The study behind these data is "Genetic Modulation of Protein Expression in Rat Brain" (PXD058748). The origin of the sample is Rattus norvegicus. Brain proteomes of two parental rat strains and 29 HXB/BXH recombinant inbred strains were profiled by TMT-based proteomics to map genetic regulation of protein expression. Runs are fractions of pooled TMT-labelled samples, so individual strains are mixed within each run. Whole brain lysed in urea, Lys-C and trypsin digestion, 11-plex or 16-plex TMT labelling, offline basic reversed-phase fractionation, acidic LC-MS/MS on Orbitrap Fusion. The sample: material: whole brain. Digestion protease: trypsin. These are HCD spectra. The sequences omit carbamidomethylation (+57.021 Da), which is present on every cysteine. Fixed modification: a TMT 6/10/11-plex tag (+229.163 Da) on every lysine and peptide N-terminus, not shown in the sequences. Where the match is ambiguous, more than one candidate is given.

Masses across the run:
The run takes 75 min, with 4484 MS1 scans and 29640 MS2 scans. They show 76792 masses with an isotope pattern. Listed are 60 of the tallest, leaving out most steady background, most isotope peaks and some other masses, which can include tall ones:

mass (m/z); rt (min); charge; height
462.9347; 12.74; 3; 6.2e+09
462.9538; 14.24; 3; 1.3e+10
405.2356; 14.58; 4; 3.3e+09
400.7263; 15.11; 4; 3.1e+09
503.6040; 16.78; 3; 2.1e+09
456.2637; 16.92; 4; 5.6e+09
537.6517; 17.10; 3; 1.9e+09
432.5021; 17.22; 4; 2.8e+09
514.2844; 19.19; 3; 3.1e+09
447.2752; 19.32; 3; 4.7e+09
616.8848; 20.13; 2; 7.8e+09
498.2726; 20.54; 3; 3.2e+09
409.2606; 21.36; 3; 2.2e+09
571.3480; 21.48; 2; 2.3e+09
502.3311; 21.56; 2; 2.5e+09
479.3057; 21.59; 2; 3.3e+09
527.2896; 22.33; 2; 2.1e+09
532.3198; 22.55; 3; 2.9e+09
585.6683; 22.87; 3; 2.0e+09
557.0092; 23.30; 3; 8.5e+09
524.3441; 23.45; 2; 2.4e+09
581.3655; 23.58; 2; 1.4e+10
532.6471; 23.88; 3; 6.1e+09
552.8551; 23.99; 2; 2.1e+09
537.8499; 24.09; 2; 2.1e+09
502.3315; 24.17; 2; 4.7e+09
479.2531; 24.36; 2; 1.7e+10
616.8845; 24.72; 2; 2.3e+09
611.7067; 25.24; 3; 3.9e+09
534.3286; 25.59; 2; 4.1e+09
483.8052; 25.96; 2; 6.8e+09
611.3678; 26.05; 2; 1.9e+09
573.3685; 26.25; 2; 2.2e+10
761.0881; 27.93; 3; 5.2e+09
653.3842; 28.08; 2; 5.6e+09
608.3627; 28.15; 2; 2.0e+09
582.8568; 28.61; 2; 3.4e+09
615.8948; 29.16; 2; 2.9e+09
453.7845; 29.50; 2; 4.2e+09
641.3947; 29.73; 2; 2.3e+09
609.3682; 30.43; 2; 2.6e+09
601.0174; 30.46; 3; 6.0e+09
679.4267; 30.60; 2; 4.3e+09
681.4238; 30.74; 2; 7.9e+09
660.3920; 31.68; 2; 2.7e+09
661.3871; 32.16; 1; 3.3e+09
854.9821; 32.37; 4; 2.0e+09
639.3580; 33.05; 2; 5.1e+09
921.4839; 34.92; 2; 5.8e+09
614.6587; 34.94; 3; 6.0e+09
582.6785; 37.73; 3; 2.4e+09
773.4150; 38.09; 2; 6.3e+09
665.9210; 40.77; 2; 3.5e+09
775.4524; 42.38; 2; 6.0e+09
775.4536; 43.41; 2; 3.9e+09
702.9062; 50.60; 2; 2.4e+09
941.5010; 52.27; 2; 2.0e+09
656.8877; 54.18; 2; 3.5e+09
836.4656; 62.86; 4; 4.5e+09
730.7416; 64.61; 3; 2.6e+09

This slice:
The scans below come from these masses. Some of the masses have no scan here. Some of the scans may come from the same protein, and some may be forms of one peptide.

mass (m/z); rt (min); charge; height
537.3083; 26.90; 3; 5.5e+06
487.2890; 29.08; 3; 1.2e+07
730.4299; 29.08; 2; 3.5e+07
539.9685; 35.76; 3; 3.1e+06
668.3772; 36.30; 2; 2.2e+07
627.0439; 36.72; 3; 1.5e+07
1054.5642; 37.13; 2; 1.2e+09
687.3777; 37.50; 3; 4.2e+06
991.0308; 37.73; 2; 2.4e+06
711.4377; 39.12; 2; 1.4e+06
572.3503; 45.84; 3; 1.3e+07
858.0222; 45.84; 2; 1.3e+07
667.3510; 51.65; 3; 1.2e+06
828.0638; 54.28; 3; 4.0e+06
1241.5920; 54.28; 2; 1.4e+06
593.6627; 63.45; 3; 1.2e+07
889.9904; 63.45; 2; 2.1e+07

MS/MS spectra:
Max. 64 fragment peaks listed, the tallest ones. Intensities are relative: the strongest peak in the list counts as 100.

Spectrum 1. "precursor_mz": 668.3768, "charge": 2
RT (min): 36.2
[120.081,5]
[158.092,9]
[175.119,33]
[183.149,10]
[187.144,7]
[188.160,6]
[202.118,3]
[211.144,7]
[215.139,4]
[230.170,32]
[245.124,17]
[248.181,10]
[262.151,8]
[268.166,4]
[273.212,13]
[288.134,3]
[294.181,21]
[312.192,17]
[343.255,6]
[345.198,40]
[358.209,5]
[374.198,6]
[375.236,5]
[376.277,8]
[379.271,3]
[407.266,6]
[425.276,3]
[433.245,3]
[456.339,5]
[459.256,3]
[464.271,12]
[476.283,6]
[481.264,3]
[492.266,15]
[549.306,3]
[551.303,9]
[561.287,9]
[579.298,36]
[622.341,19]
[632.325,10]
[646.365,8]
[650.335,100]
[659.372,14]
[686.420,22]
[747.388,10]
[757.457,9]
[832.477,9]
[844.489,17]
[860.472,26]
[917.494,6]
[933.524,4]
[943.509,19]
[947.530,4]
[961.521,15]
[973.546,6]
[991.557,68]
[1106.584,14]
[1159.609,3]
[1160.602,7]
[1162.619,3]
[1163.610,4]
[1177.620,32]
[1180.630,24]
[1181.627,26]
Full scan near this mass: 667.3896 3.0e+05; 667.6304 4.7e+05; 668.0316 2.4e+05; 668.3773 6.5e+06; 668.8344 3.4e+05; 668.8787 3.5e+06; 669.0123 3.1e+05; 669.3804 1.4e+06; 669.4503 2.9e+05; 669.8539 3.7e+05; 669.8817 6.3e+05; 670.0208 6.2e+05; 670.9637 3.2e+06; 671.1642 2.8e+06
Best candidate: DFSAPLTISR
Confidence: near certain, 99%
Labelled peaks: immonium F = 120.081, y1-NH3 = 158.092, y1 = 175.119, internal PL-CO = 183.149, internal LT-CO = 187.144, internal PL = 211.144, internal LT = 215.139, tag ion = 230.170, y2-NH3 = 245.124, y2 = 262.151, internal PLT-H2O = 294.181, internal PLT = 312.192, b1 = 345.198, y3-NH3 = 358.209, y3 = 375.236, internal PLTI = 425.276, y4-NH3 = 459.256, a2 = 464.271, y4 = 476.283, b2 = 492.266, a3 = 551.303, b3-H2O = 561.287, b3 = 579.298, a4 = 622.341, b4-H2O = 632.325, b4 = 650.335, prec-H2O++ = 659.372, y6 = 686.420, b5 = 747.388, y7 = 757.457, a6 = 832.477, y8 = 844.489, b6 = 860.472, a7 = 933.524, b7-H2O = 943.509, b7 = 961.521, y9-H2O = 973.546, y9 = 991.557

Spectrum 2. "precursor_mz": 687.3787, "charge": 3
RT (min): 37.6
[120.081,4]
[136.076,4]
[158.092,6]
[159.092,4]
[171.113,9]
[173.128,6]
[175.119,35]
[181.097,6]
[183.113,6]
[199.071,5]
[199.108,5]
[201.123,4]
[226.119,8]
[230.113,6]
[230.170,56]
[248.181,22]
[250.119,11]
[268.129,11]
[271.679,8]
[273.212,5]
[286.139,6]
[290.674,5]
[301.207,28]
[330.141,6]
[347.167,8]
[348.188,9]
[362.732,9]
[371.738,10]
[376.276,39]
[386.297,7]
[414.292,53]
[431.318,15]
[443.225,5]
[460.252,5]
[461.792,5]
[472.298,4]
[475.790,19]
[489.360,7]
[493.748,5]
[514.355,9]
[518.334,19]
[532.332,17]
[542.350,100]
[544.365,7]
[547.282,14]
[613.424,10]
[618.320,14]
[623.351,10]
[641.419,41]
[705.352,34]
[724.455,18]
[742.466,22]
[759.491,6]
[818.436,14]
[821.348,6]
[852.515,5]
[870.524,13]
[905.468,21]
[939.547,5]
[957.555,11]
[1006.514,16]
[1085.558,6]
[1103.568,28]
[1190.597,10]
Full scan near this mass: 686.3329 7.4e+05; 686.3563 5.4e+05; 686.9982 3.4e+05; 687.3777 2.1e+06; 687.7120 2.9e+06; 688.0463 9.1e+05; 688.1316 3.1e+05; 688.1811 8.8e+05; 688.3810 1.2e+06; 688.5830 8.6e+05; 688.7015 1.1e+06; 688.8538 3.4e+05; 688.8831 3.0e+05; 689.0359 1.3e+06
Best candidate: AIQVTQSPTSLSASLGDR
Confidence: near certain, 99%
Labelled peaks: y1-NH3 = 158.092, internal LG = 171.113, internal VT-CO = 173.128, y1 = 175.119, internal PT-H2O = 181.097, internal VT-H2O = 183.113, internal PT = 199.108, internal VT = 201.123, internal TQ = 230.113, tag ion = 230.170, internal SPT-H2O = 268.129, a1 = 273.212, internal SPT = 286.139, b1 = 301.207, y3-NH3 = 330.141, y3 = 347.167, a2 = 386.297, b2 = 414.292, y4-NH3 = 443.225, y4 = 460.252, a3 = 514.355, b3 = 542.350, y5 = 547.282, a4 = 613.424, y6 = 618.320, b4 = 641.419, y7 = 705.352, b5-H2O = 724.455, b5 = 742.466, y8 = 818.436, b6-H2O = 852.515, b6 = 870.524, y9 = 905.468, b7-H2O = 939.547, b7 = 957.555, y10 = 1006.514, y11-H2O = 1085.558, y11 = 1103.568, y12 = 1190.597

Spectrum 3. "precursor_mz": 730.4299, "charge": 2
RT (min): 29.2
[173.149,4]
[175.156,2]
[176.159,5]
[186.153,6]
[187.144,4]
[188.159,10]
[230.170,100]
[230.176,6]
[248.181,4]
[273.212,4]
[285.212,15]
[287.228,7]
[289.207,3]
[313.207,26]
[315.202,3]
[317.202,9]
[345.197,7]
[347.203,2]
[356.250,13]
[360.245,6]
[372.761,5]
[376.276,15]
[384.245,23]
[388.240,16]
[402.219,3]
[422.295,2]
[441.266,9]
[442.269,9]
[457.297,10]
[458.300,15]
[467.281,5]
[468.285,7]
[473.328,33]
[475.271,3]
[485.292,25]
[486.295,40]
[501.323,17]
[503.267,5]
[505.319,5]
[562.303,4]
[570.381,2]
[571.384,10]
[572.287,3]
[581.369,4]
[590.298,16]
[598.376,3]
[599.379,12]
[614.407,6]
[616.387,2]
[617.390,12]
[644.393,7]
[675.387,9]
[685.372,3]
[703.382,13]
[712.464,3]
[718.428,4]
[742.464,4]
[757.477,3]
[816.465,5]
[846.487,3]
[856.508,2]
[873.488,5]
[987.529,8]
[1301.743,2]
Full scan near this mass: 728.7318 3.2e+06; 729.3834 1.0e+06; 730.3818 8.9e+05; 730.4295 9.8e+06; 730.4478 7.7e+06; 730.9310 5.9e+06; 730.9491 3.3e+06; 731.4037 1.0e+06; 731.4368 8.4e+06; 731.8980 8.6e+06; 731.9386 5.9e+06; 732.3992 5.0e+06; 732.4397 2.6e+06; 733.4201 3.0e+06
Best candidate: DGTSLLGNPK
Confidence: near certain, 99%
Labelled peaks: tag ion = 230.170, a1 = 317.202, b1 = 345.197, y1 = 376.276, b2 = 402.219, y2 = 473.328, a3 = 475.271, b3 = 503.267, a4 = 562.303, b4-H2O = 572.287, b4 = 590.298, y4 = 644.393, a5 = 675.387, b5-H2O = 685.372, b5 = 703.382, y5 = 757.477, b6 = 816.465, b7 = 873.488, b8 = 987.529

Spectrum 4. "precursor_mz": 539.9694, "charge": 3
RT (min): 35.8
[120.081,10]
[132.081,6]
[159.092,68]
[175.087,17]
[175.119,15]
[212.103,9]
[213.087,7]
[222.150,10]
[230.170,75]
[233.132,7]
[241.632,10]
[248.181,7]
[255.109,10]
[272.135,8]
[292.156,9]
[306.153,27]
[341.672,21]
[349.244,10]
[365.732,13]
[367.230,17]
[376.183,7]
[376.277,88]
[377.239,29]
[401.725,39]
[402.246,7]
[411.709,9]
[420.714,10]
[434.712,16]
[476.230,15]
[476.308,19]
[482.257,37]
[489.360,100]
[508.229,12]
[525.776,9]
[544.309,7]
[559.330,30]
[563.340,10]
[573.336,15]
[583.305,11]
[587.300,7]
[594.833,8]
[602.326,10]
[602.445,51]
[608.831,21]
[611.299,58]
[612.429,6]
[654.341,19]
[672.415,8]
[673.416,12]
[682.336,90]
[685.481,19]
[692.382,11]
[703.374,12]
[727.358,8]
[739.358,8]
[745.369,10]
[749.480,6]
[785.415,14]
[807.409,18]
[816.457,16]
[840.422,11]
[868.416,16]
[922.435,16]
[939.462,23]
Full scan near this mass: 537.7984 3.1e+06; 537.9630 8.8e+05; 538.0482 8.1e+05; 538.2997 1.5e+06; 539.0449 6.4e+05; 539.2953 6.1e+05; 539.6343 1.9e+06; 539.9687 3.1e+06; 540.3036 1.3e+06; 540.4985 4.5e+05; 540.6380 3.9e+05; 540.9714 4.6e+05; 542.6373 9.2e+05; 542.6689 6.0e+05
Best candidate: GRFPDLTAELNR
Confidence: very likely, 90%
Labelled peaks: immonium F = 120.081, y1 = 175.119, b2++ = 222.150, tag ion = 230.170, y2-NH3 = 272.135, b5++ = 401.725, y3 = 402.246, b8++ = 544.309, b3-NH3 = 573.336, y5 = 602.326, b9++ = 608.831, y6 = 703.374, b5-NH3 = 785.415, y7 = 816.457
Apparently also in the isolation window: HDEAWM[Oxidation]ILK (3+), giving y1 = 376.277, b2 = 482.257, y2 = 489.360, y3 = 602.445, b3 = 611.299, b4 = 682.336, y4 = 749.480, b5 = 868.416

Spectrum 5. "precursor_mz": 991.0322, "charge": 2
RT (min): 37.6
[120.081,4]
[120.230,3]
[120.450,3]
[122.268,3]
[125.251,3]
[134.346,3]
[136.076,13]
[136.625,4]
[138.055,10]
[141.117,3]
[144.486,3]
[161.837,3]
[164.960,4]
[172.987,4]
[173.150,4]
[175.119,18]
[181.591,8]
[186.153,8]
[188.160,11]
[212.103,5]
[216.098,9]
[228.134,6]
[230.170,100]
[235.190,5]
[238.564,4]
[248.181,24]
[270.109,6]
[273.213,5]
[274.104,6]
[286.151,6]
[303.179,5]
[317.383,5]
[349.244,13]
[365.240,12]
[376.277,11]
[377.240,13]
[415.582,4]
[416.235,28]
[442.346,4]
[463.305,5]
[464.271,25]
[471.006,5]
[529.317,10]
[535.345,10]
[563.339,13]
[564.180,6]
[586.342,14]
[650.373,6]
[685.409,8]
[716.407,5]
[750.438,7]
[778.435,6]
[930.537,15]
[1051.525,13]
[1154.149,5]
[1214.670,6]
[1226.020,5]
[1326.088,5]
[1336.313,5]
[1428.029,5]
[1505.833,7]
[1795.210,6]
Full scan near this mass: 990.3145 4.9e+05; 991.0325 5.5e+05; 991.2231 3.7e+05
Best candidate: FSVSQTGDLTVTNVQR
Confidence: near certain, 99%
Labelled peaks: immonium F = 120.081, y1 = 175.119, tag ion = 230.170, internal TGD = 274.104, y2-NH3 = 286.151, y2 = 303.179, a1 = 349.244, b1 = 377.240, b2 = 464.271, a3 = 535.345, b3 = 563.339, b4 = 650.373, y6 = 716.407, a5 = 750.438, b5 = 778.435, y8 = 930.537, b8 = 1051.525

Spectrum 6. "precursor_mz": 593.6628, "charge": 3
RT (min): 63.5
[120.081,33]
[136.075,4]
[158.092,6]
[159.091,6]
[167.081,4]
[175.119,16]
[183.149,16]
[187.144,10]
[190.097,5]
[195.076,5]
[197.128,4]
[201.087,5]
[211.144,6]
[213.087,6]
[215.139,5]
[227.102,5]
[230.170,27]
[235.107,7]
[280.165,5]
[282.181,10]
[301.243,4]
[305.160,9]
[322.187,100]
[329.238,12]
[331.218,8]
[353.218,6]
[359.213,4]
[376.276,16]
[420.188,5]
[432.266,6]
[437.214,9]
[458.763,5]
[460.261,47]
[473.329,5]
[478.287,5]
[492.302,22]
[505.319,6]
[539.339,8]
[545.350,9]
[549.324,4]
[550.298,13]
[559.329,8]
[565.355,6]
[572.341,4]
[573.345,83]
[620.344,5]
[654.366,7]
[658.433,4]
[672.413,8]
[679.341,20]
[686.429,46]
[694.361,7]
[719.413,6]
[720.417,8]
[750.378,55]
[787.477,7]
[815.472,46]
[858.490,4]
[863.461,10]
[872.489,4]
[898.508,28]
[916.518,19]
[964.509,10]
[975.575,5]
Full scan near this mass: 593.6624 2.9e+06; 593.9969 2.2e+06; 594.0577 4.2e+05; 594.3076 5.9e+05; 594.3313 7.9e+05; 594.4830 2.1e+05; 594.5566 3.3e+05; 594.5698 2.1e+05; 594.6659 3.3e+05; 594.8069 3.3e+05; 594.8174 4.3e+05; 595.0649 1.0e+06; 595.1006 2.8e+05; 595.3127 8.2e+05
Best candidate: TELLETLAEIDFR
Confidence: near certain, 99%
Labelled peaks: immonium F = 120.081, y1-NH3 = 158.092, y1 = 175.119, internal TL-CO = 187.144, internal TL-H2O = 197.128, internal AE = 201.087, internal TL = 215.139, tag ion = 230.170, y2-NH3 = 305.160, y2 = 322.187, b1 = 331.218, y3-NH3 = 420.188, a2 = 432.266, y3 = 437.214, b2 = 460.261, a3 = 545.350, y4 = 550.298, b3 = 573.345, a4 = 658.433, y5 = 679.341, b4 = 686.429, y6 = 750.378, a5 = 787.477, b5 = 815.472, y7 = 863.461, b6-H2O = 898.508, b6 = 916.518, y8 = 964.509

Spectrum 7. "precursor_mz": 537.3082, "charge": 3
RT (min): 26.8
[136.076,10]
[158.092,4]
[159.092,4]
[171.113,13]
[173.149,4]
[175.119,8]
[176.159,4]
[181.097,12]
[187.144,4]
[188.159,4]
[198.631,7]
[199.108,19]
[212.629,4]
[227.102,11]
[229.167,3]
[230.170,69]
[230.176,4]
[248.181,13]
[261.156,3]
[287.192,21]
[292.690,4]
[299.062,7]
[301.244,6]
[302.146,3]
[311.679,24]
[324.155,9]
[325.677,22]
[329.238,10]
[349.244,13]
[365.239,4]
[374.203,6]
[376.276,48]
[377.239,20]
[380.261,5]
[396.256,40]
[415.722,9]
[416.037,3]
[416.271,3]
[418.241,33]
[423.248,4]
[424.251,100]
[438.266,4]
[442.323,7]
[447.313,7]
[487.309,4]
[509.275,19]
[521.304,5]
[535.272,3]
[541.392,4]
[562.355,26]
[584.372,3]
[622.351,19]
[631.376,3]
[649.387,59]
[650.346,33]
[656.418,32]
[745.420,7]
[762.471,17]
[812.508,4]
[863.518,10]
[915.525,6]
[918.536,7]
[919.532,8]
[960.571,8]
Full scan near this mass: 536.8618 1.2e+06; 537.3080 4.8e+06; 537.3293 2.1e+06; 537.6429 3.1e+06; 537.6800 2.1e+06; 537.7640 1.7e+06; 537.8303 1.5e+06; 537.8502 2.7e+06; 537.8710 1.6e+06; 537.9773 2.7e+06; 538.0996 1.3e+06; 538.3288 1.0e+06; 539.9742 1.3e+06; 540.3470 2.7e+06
Best candidate: GHPEPTISWK
Confidence: near certain, 99%
Labelled peaks: immonium W = 159.092, internal PT-CO = 171.113, internal PT-H2O = 181.097, internal PT = 199.108, b2++ = 212.629, internal PE = 227.102, tag ion = 230.170, b3++ = 261.156, b1 = 287.192, internal PEP = 324.155, b4++ = 325.677, b5++ = 374.203, y1 = 376.276, a2 = 396.256, b6-H2O++ = 415.722, b2 = 424.251, b3 = 521.304, y2 = 562.355, a4 = 622.351, y3-H2O = 631.376, y3 = 649.387, b4 = 650.346, y4 = 762.471, y5 = 863.518, y6 = 960.571

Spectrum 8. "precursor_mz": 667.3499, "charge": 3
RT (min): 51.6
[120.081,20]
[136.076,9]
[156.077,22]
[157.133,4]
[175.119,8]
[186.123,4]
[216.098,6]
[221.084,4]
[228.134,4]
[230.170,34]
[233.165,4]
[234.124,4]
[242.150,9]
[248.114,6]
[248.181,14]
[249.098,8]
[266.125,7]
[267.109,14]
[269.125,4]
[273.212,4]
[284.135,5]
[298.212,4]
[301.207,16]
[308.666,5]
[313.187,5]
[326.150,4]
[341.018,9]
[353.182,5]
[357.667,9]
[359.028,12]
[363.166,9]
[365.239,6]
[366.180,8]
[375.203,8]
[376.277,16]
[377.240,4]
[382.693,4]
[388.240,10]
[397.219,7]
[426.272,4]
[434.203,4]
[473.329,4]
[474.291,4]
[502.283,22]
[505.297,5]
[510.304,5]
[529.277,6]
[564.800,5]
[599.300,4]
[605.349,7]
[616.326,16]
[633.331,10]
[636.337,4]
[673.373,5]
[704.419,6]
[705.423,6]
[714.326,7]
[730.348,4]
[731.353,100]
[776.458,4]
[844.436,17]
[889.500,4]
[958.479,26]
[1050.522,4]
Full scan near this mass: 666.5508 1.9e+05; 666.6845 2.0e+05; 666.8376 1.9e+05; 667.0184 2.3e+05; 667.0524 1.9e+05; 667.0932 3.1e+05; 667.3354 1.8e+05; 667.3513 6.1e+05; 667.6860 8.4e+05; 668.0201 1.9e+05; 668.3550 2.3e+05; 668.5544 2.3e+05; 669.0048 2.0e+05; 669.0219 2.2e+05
Best candidate: ASNNDLNVATNFLLQH
Confidence: near certain, 99%
Labelled peaks: immonium F = 120.081, y1 = 156.077, internal TN = 216.098, internal LN = 228.134, tag ion = 230.170, internal LQ = 242.150, y2-H2O = 266.125, y2-NH3 = 267.109, a1 = 273.212, y2 = 284.135, b1 = 301.207, internal TNF = 363.166, internal NFL = 375.203, b2 = 388.240, y3 = 397.219, internal ATNF = 434.203, a3 = 474.291, b3 = 502.283, y4 = 510.304, b4-NH3 = 599.300, b4 = 616.326, b5-NH3 = 714.326, b5 = 731.353, b6 = 844.436, b7 = 958.479

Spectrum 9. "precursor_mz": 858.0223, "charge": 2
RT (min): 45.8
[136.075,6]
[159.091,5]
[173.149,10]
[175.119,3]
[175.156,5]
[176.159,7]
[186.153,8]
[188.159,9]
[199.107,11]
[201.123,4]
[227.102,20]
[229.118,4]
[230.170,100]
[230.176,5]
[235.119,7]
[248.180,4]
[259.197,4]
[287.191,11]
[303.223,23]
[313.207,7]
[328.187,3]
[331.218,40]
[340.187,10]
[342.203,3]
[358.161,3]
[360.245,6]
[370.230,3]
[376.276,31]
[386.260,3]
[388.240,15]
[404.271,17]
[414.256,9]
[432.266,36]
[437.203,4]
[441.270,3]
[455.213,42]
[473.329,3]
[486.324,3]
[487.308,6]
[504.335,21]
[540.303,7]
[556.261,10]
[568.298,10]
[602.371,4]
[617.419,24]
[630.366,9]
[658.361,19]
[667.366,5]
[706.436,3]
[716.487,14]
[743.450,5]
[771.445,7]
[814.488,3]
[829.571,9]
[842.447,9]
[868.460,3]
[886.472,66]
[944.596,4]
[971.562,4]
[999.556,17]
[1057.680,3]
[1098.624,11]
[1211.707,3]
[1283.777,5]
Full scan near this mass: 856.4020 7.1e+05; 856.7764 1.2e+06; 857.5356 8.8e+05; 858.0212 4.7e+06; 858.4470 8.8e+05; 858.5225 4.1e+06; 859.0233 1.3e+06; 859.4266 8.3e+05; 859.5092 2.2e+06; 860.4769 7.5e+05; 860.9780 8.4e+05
Best candidate: TTPELDIVLQK
Confidence: near certain, 99%
Labelled peaks: internal TP = 199.107, internal LD-CO = 201.123, internal PE = 227.102, internal LD = 229.118, tag ion = 230.170, a1 = 303.223, internal DIV = 328.187, b1 = 331.218, internal PEL = 340.187, internal LDI = 342.203, internal ELD = 358.161, y1 = 376.276, a2 = 404.271, b2-H2O = 414.256, b2 = 432.266, internal LDIV = 441.270, internal PELD = 455.213, y2-H2O = 486.324, y2-NH3 = 487.308, y2 = 504.335, internal PELDI = 568.298, y3 = 617.419, a4 = 630.366, b4 = 658.361, internal PELDIV = 667.366, y4 = 716.487, a5 = 743.450, b5 = 771.445, y5 = 829.571, b6-H2O = 868.460, b6 = 886.472, y6 = 944.596, a7 = 971.562, b7 = 999.556, y7 = 1057.680, b8 = 1098.624, b9 = 1211.707, y9 = 1283.777

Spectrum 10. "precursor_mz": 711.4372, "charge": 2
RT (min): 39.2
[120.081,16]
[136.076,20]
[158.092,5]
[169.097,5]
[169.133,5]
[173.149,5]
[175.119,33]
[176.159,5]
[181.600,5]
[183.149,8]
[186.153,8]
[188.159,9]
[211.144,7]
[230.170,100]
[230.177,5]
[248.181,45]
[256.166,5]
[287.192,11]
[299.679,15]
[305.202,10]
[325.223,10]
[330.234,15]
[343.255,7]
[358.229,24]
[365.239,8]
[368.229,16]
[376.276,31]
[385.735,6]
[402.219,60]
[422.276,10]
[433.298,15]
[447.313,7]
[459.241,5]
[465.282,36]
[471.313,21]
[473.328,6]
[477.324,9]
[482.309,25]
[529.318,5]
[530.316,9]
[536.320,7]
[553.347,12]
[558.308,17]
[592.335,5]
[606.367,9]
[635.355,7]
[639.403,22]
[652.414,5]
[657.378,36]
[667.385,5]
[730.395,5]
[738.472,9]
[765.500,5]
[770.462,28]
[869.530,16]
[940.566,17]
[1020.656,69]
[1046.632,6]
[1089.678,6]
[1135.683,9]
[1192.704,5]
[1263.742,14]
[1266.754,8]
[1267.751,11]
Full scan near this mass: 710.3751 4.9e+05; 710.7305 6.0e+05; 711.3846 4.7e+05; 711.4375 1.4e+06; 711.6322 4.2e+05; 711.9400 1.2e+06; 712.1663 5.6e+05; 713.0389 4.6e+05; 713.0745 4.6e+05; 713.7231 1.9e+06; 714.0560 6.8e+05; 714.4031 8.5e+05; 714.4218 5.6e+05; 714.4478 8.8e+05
Best candidate: GDGVVLVAPPLR
Confidence: near certain, 99%
Labelled peaks: y1-NH3 = 158.092, internal AP = 169.097, y1 = 175.119, internal PL-CO = 183.149, internal PL = 211.144, tag ion = 230.170, internal GVV = 256.166, b1 = 287.192, y3-NH3 = 368.229, b2 = 402.219, b3 = 459.241, y4-NH3 = 465.282, y4 = 482.309, a4 = 530.316, y5-NH3 = 536.320, y5 = 553.347, b4 = 558.308, y6 = 652.414, b5 = 657.378, y7 = 765.500, b6 = 770.462, b7 = 869.530, b8 = 940.566, y10 = 1020.656, y11 = 1135.683

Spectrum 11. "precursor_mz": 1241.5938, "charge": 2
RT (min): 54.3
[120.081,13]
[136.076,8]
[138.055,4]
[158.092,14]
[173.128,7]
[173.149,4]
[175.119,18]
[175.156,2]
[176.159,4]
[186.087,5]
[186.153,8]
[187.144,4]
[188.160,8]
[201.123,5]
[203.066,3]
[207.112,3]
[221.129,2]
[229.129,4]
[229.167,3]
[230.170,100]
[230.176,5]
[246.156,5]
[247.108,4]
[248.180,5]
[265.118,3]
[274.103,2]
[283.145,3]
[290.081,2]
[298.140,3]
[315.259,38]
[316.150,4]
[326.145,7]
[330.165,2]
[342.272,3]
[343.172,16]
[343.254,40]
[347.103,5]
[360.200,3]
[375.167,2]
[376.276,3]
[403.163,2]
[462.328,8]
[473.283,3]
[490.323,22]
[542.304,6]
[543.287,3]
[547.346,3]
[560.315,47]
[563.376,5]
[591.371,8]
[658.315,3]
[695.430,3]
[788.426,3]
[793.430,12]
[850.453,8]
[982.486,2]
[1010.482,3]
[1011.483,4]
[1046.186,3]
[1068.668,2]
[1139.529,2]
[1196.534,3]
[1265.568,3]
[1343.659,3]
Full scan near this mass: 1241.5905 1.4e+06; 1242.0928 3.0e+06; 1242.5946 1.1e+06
Best candidate: LFTSDGCEGSFYTLDSLNAR
Confidence: near certain, 99%
Labelled peaks: immonium F = 120.081, immonium Y = 136.076, y1-NH3 = 158.092, internal SL-CO = 173.128, y1 = 175.119, internal NA = 186.087, internal SL = 201.123, internal SD = 203.066, y2-NH3 = 229.129, tag ion = 230.170, y2 = 246.156, internal YT-H2O = 247.108, internal YT = 265.118, internal EGS = 274.103, internal CE = 290.081, internal LDS-H2O = 298.140, a1 = 315.259, internal LDS = 316.150, internal TLD = 330.165, y3-NH3 = 343.172, b1 = 343.254, internal GCE = 347.103, y3 = 360.200, a2 = 462.328, y4 = 473.283, b2 = 490.323, y5-H2O = 542.304, y5-NH3 = 543.287, y5 = 560.315, a3 = 563.376, b3 = 591.371, y6-NH3 = 658.315, y7 = 788.426, b5 = 793.430, b6 = 850.453, a7 = 982.486, b7 = 1010.482, b8 = 1139.529, b10-H2O = 1265.568, y12 = 1343.659

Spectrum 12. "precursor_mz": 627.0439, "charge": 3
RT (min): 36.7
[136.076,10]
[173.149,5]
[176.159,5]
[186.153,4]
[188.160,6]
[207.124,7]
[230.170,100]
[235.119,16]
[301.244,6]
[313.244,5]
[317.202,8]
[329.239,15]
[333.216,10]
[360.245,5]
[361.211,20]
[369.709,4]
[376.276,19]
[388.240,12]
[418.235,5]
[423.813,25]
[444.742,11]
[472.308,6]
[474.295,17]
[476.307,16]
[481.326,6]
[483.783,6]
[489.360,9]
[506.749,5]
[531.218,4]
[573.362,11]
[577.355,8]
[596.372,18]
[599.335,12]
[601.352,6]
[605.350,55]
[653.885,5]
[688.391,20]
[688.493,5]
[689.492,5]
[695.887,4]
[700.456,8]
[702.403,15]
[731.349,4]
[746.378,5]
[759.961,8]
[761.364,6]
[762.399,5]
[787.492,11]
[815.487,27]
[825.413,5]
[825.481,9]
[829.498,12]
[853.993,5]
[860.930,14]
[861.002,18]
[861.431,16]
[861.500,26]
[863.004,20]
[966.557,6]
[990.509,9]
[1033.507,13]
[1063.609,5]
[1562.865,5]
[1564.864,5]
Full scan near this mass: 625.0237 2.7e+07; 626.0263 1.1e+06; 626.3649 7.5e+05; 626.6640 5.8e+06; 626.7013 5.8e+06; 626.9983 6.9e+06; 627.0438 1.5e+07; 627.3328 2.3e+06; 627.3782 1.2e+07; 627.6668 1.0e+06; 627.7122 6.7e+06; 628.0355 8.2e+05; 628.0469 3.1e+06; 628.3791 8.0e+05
Best candidate: MLVDTEDKLK
Confidence: near certain, 99%
Labelled peaks: tag ion = 230.170, a1 = 333.216, b1 = 361.211, y1 = 376.276, y3++ = 423.813, b2 = 474.295, y4++ = 481.326, y2 = 489.360, b3 = 573.362, y6++ = 596.372, y7++ = 653.885, b4 = 688.391, b8++ = 695.887, y9++ = 759.961, b7 = 1033.507

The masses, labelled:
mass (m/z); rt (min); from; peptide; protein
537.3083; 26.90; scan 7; GHPEPTISWK; Robo1
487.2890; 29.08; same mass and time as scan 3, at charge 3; DGTSLLGNPK; Jam2
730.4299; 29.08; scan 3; DGTSLLGNPK; Jam2
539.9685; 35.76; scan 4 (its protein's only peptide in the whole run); GRFPDLTAELNR; Msh6 (rests on one peptide)
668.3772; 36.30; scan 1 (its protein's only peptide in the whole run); DFSAPLTISR; Pdlim4 (rests on one peptide)
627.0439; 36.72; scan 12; MLVDTEDKLK; Clip1
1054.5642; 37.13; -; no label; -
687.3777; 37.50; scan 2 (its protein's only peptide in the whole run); AIQVTQSPTSLSASLGDR; Ig-like domain-containing protein (A0A8I5ZNL8) (rests on one peptide)
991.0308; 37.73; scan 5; FSVSQTGDLTVTNVQR; Robo1
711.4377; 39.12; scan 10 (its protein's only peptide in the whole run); GDGVVLVAPPLR; Lsm3 (rests on one peptide)
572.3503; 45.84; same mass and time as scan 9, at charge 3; TTPELDIVLQK; Elp1
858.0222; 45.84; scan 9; TTPELDIVLQK; Elp1
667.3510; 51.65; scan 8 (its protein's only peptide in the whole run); ASNNDLNVATNFLLQH; Ubac2 (rests on one peptide)
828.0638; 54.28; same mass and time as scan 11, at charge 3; LFTSDGCEGSFYTLDSLNAR; Htt
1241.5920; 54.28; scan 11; LFTSDGCEGSFYTLDSLNAR; Htt
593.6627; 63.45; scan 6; TELLETLAEIDFR; Htt
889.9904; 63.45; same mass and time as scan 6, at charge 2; TELLETLAEIDFR; Htt

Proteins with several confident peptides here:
- Scans 5 and 7: 2 peptides of Roundabout homolog 1 (Robo1, O55005). These scans cover residues 196-205 and 405-420 of its 1651 residues.
- Scans 6 and 11: 2 peptides of Huntingtin (Htt, P51111). These scans cover residues 837-849 and 1773-1792 of its 3110 residues.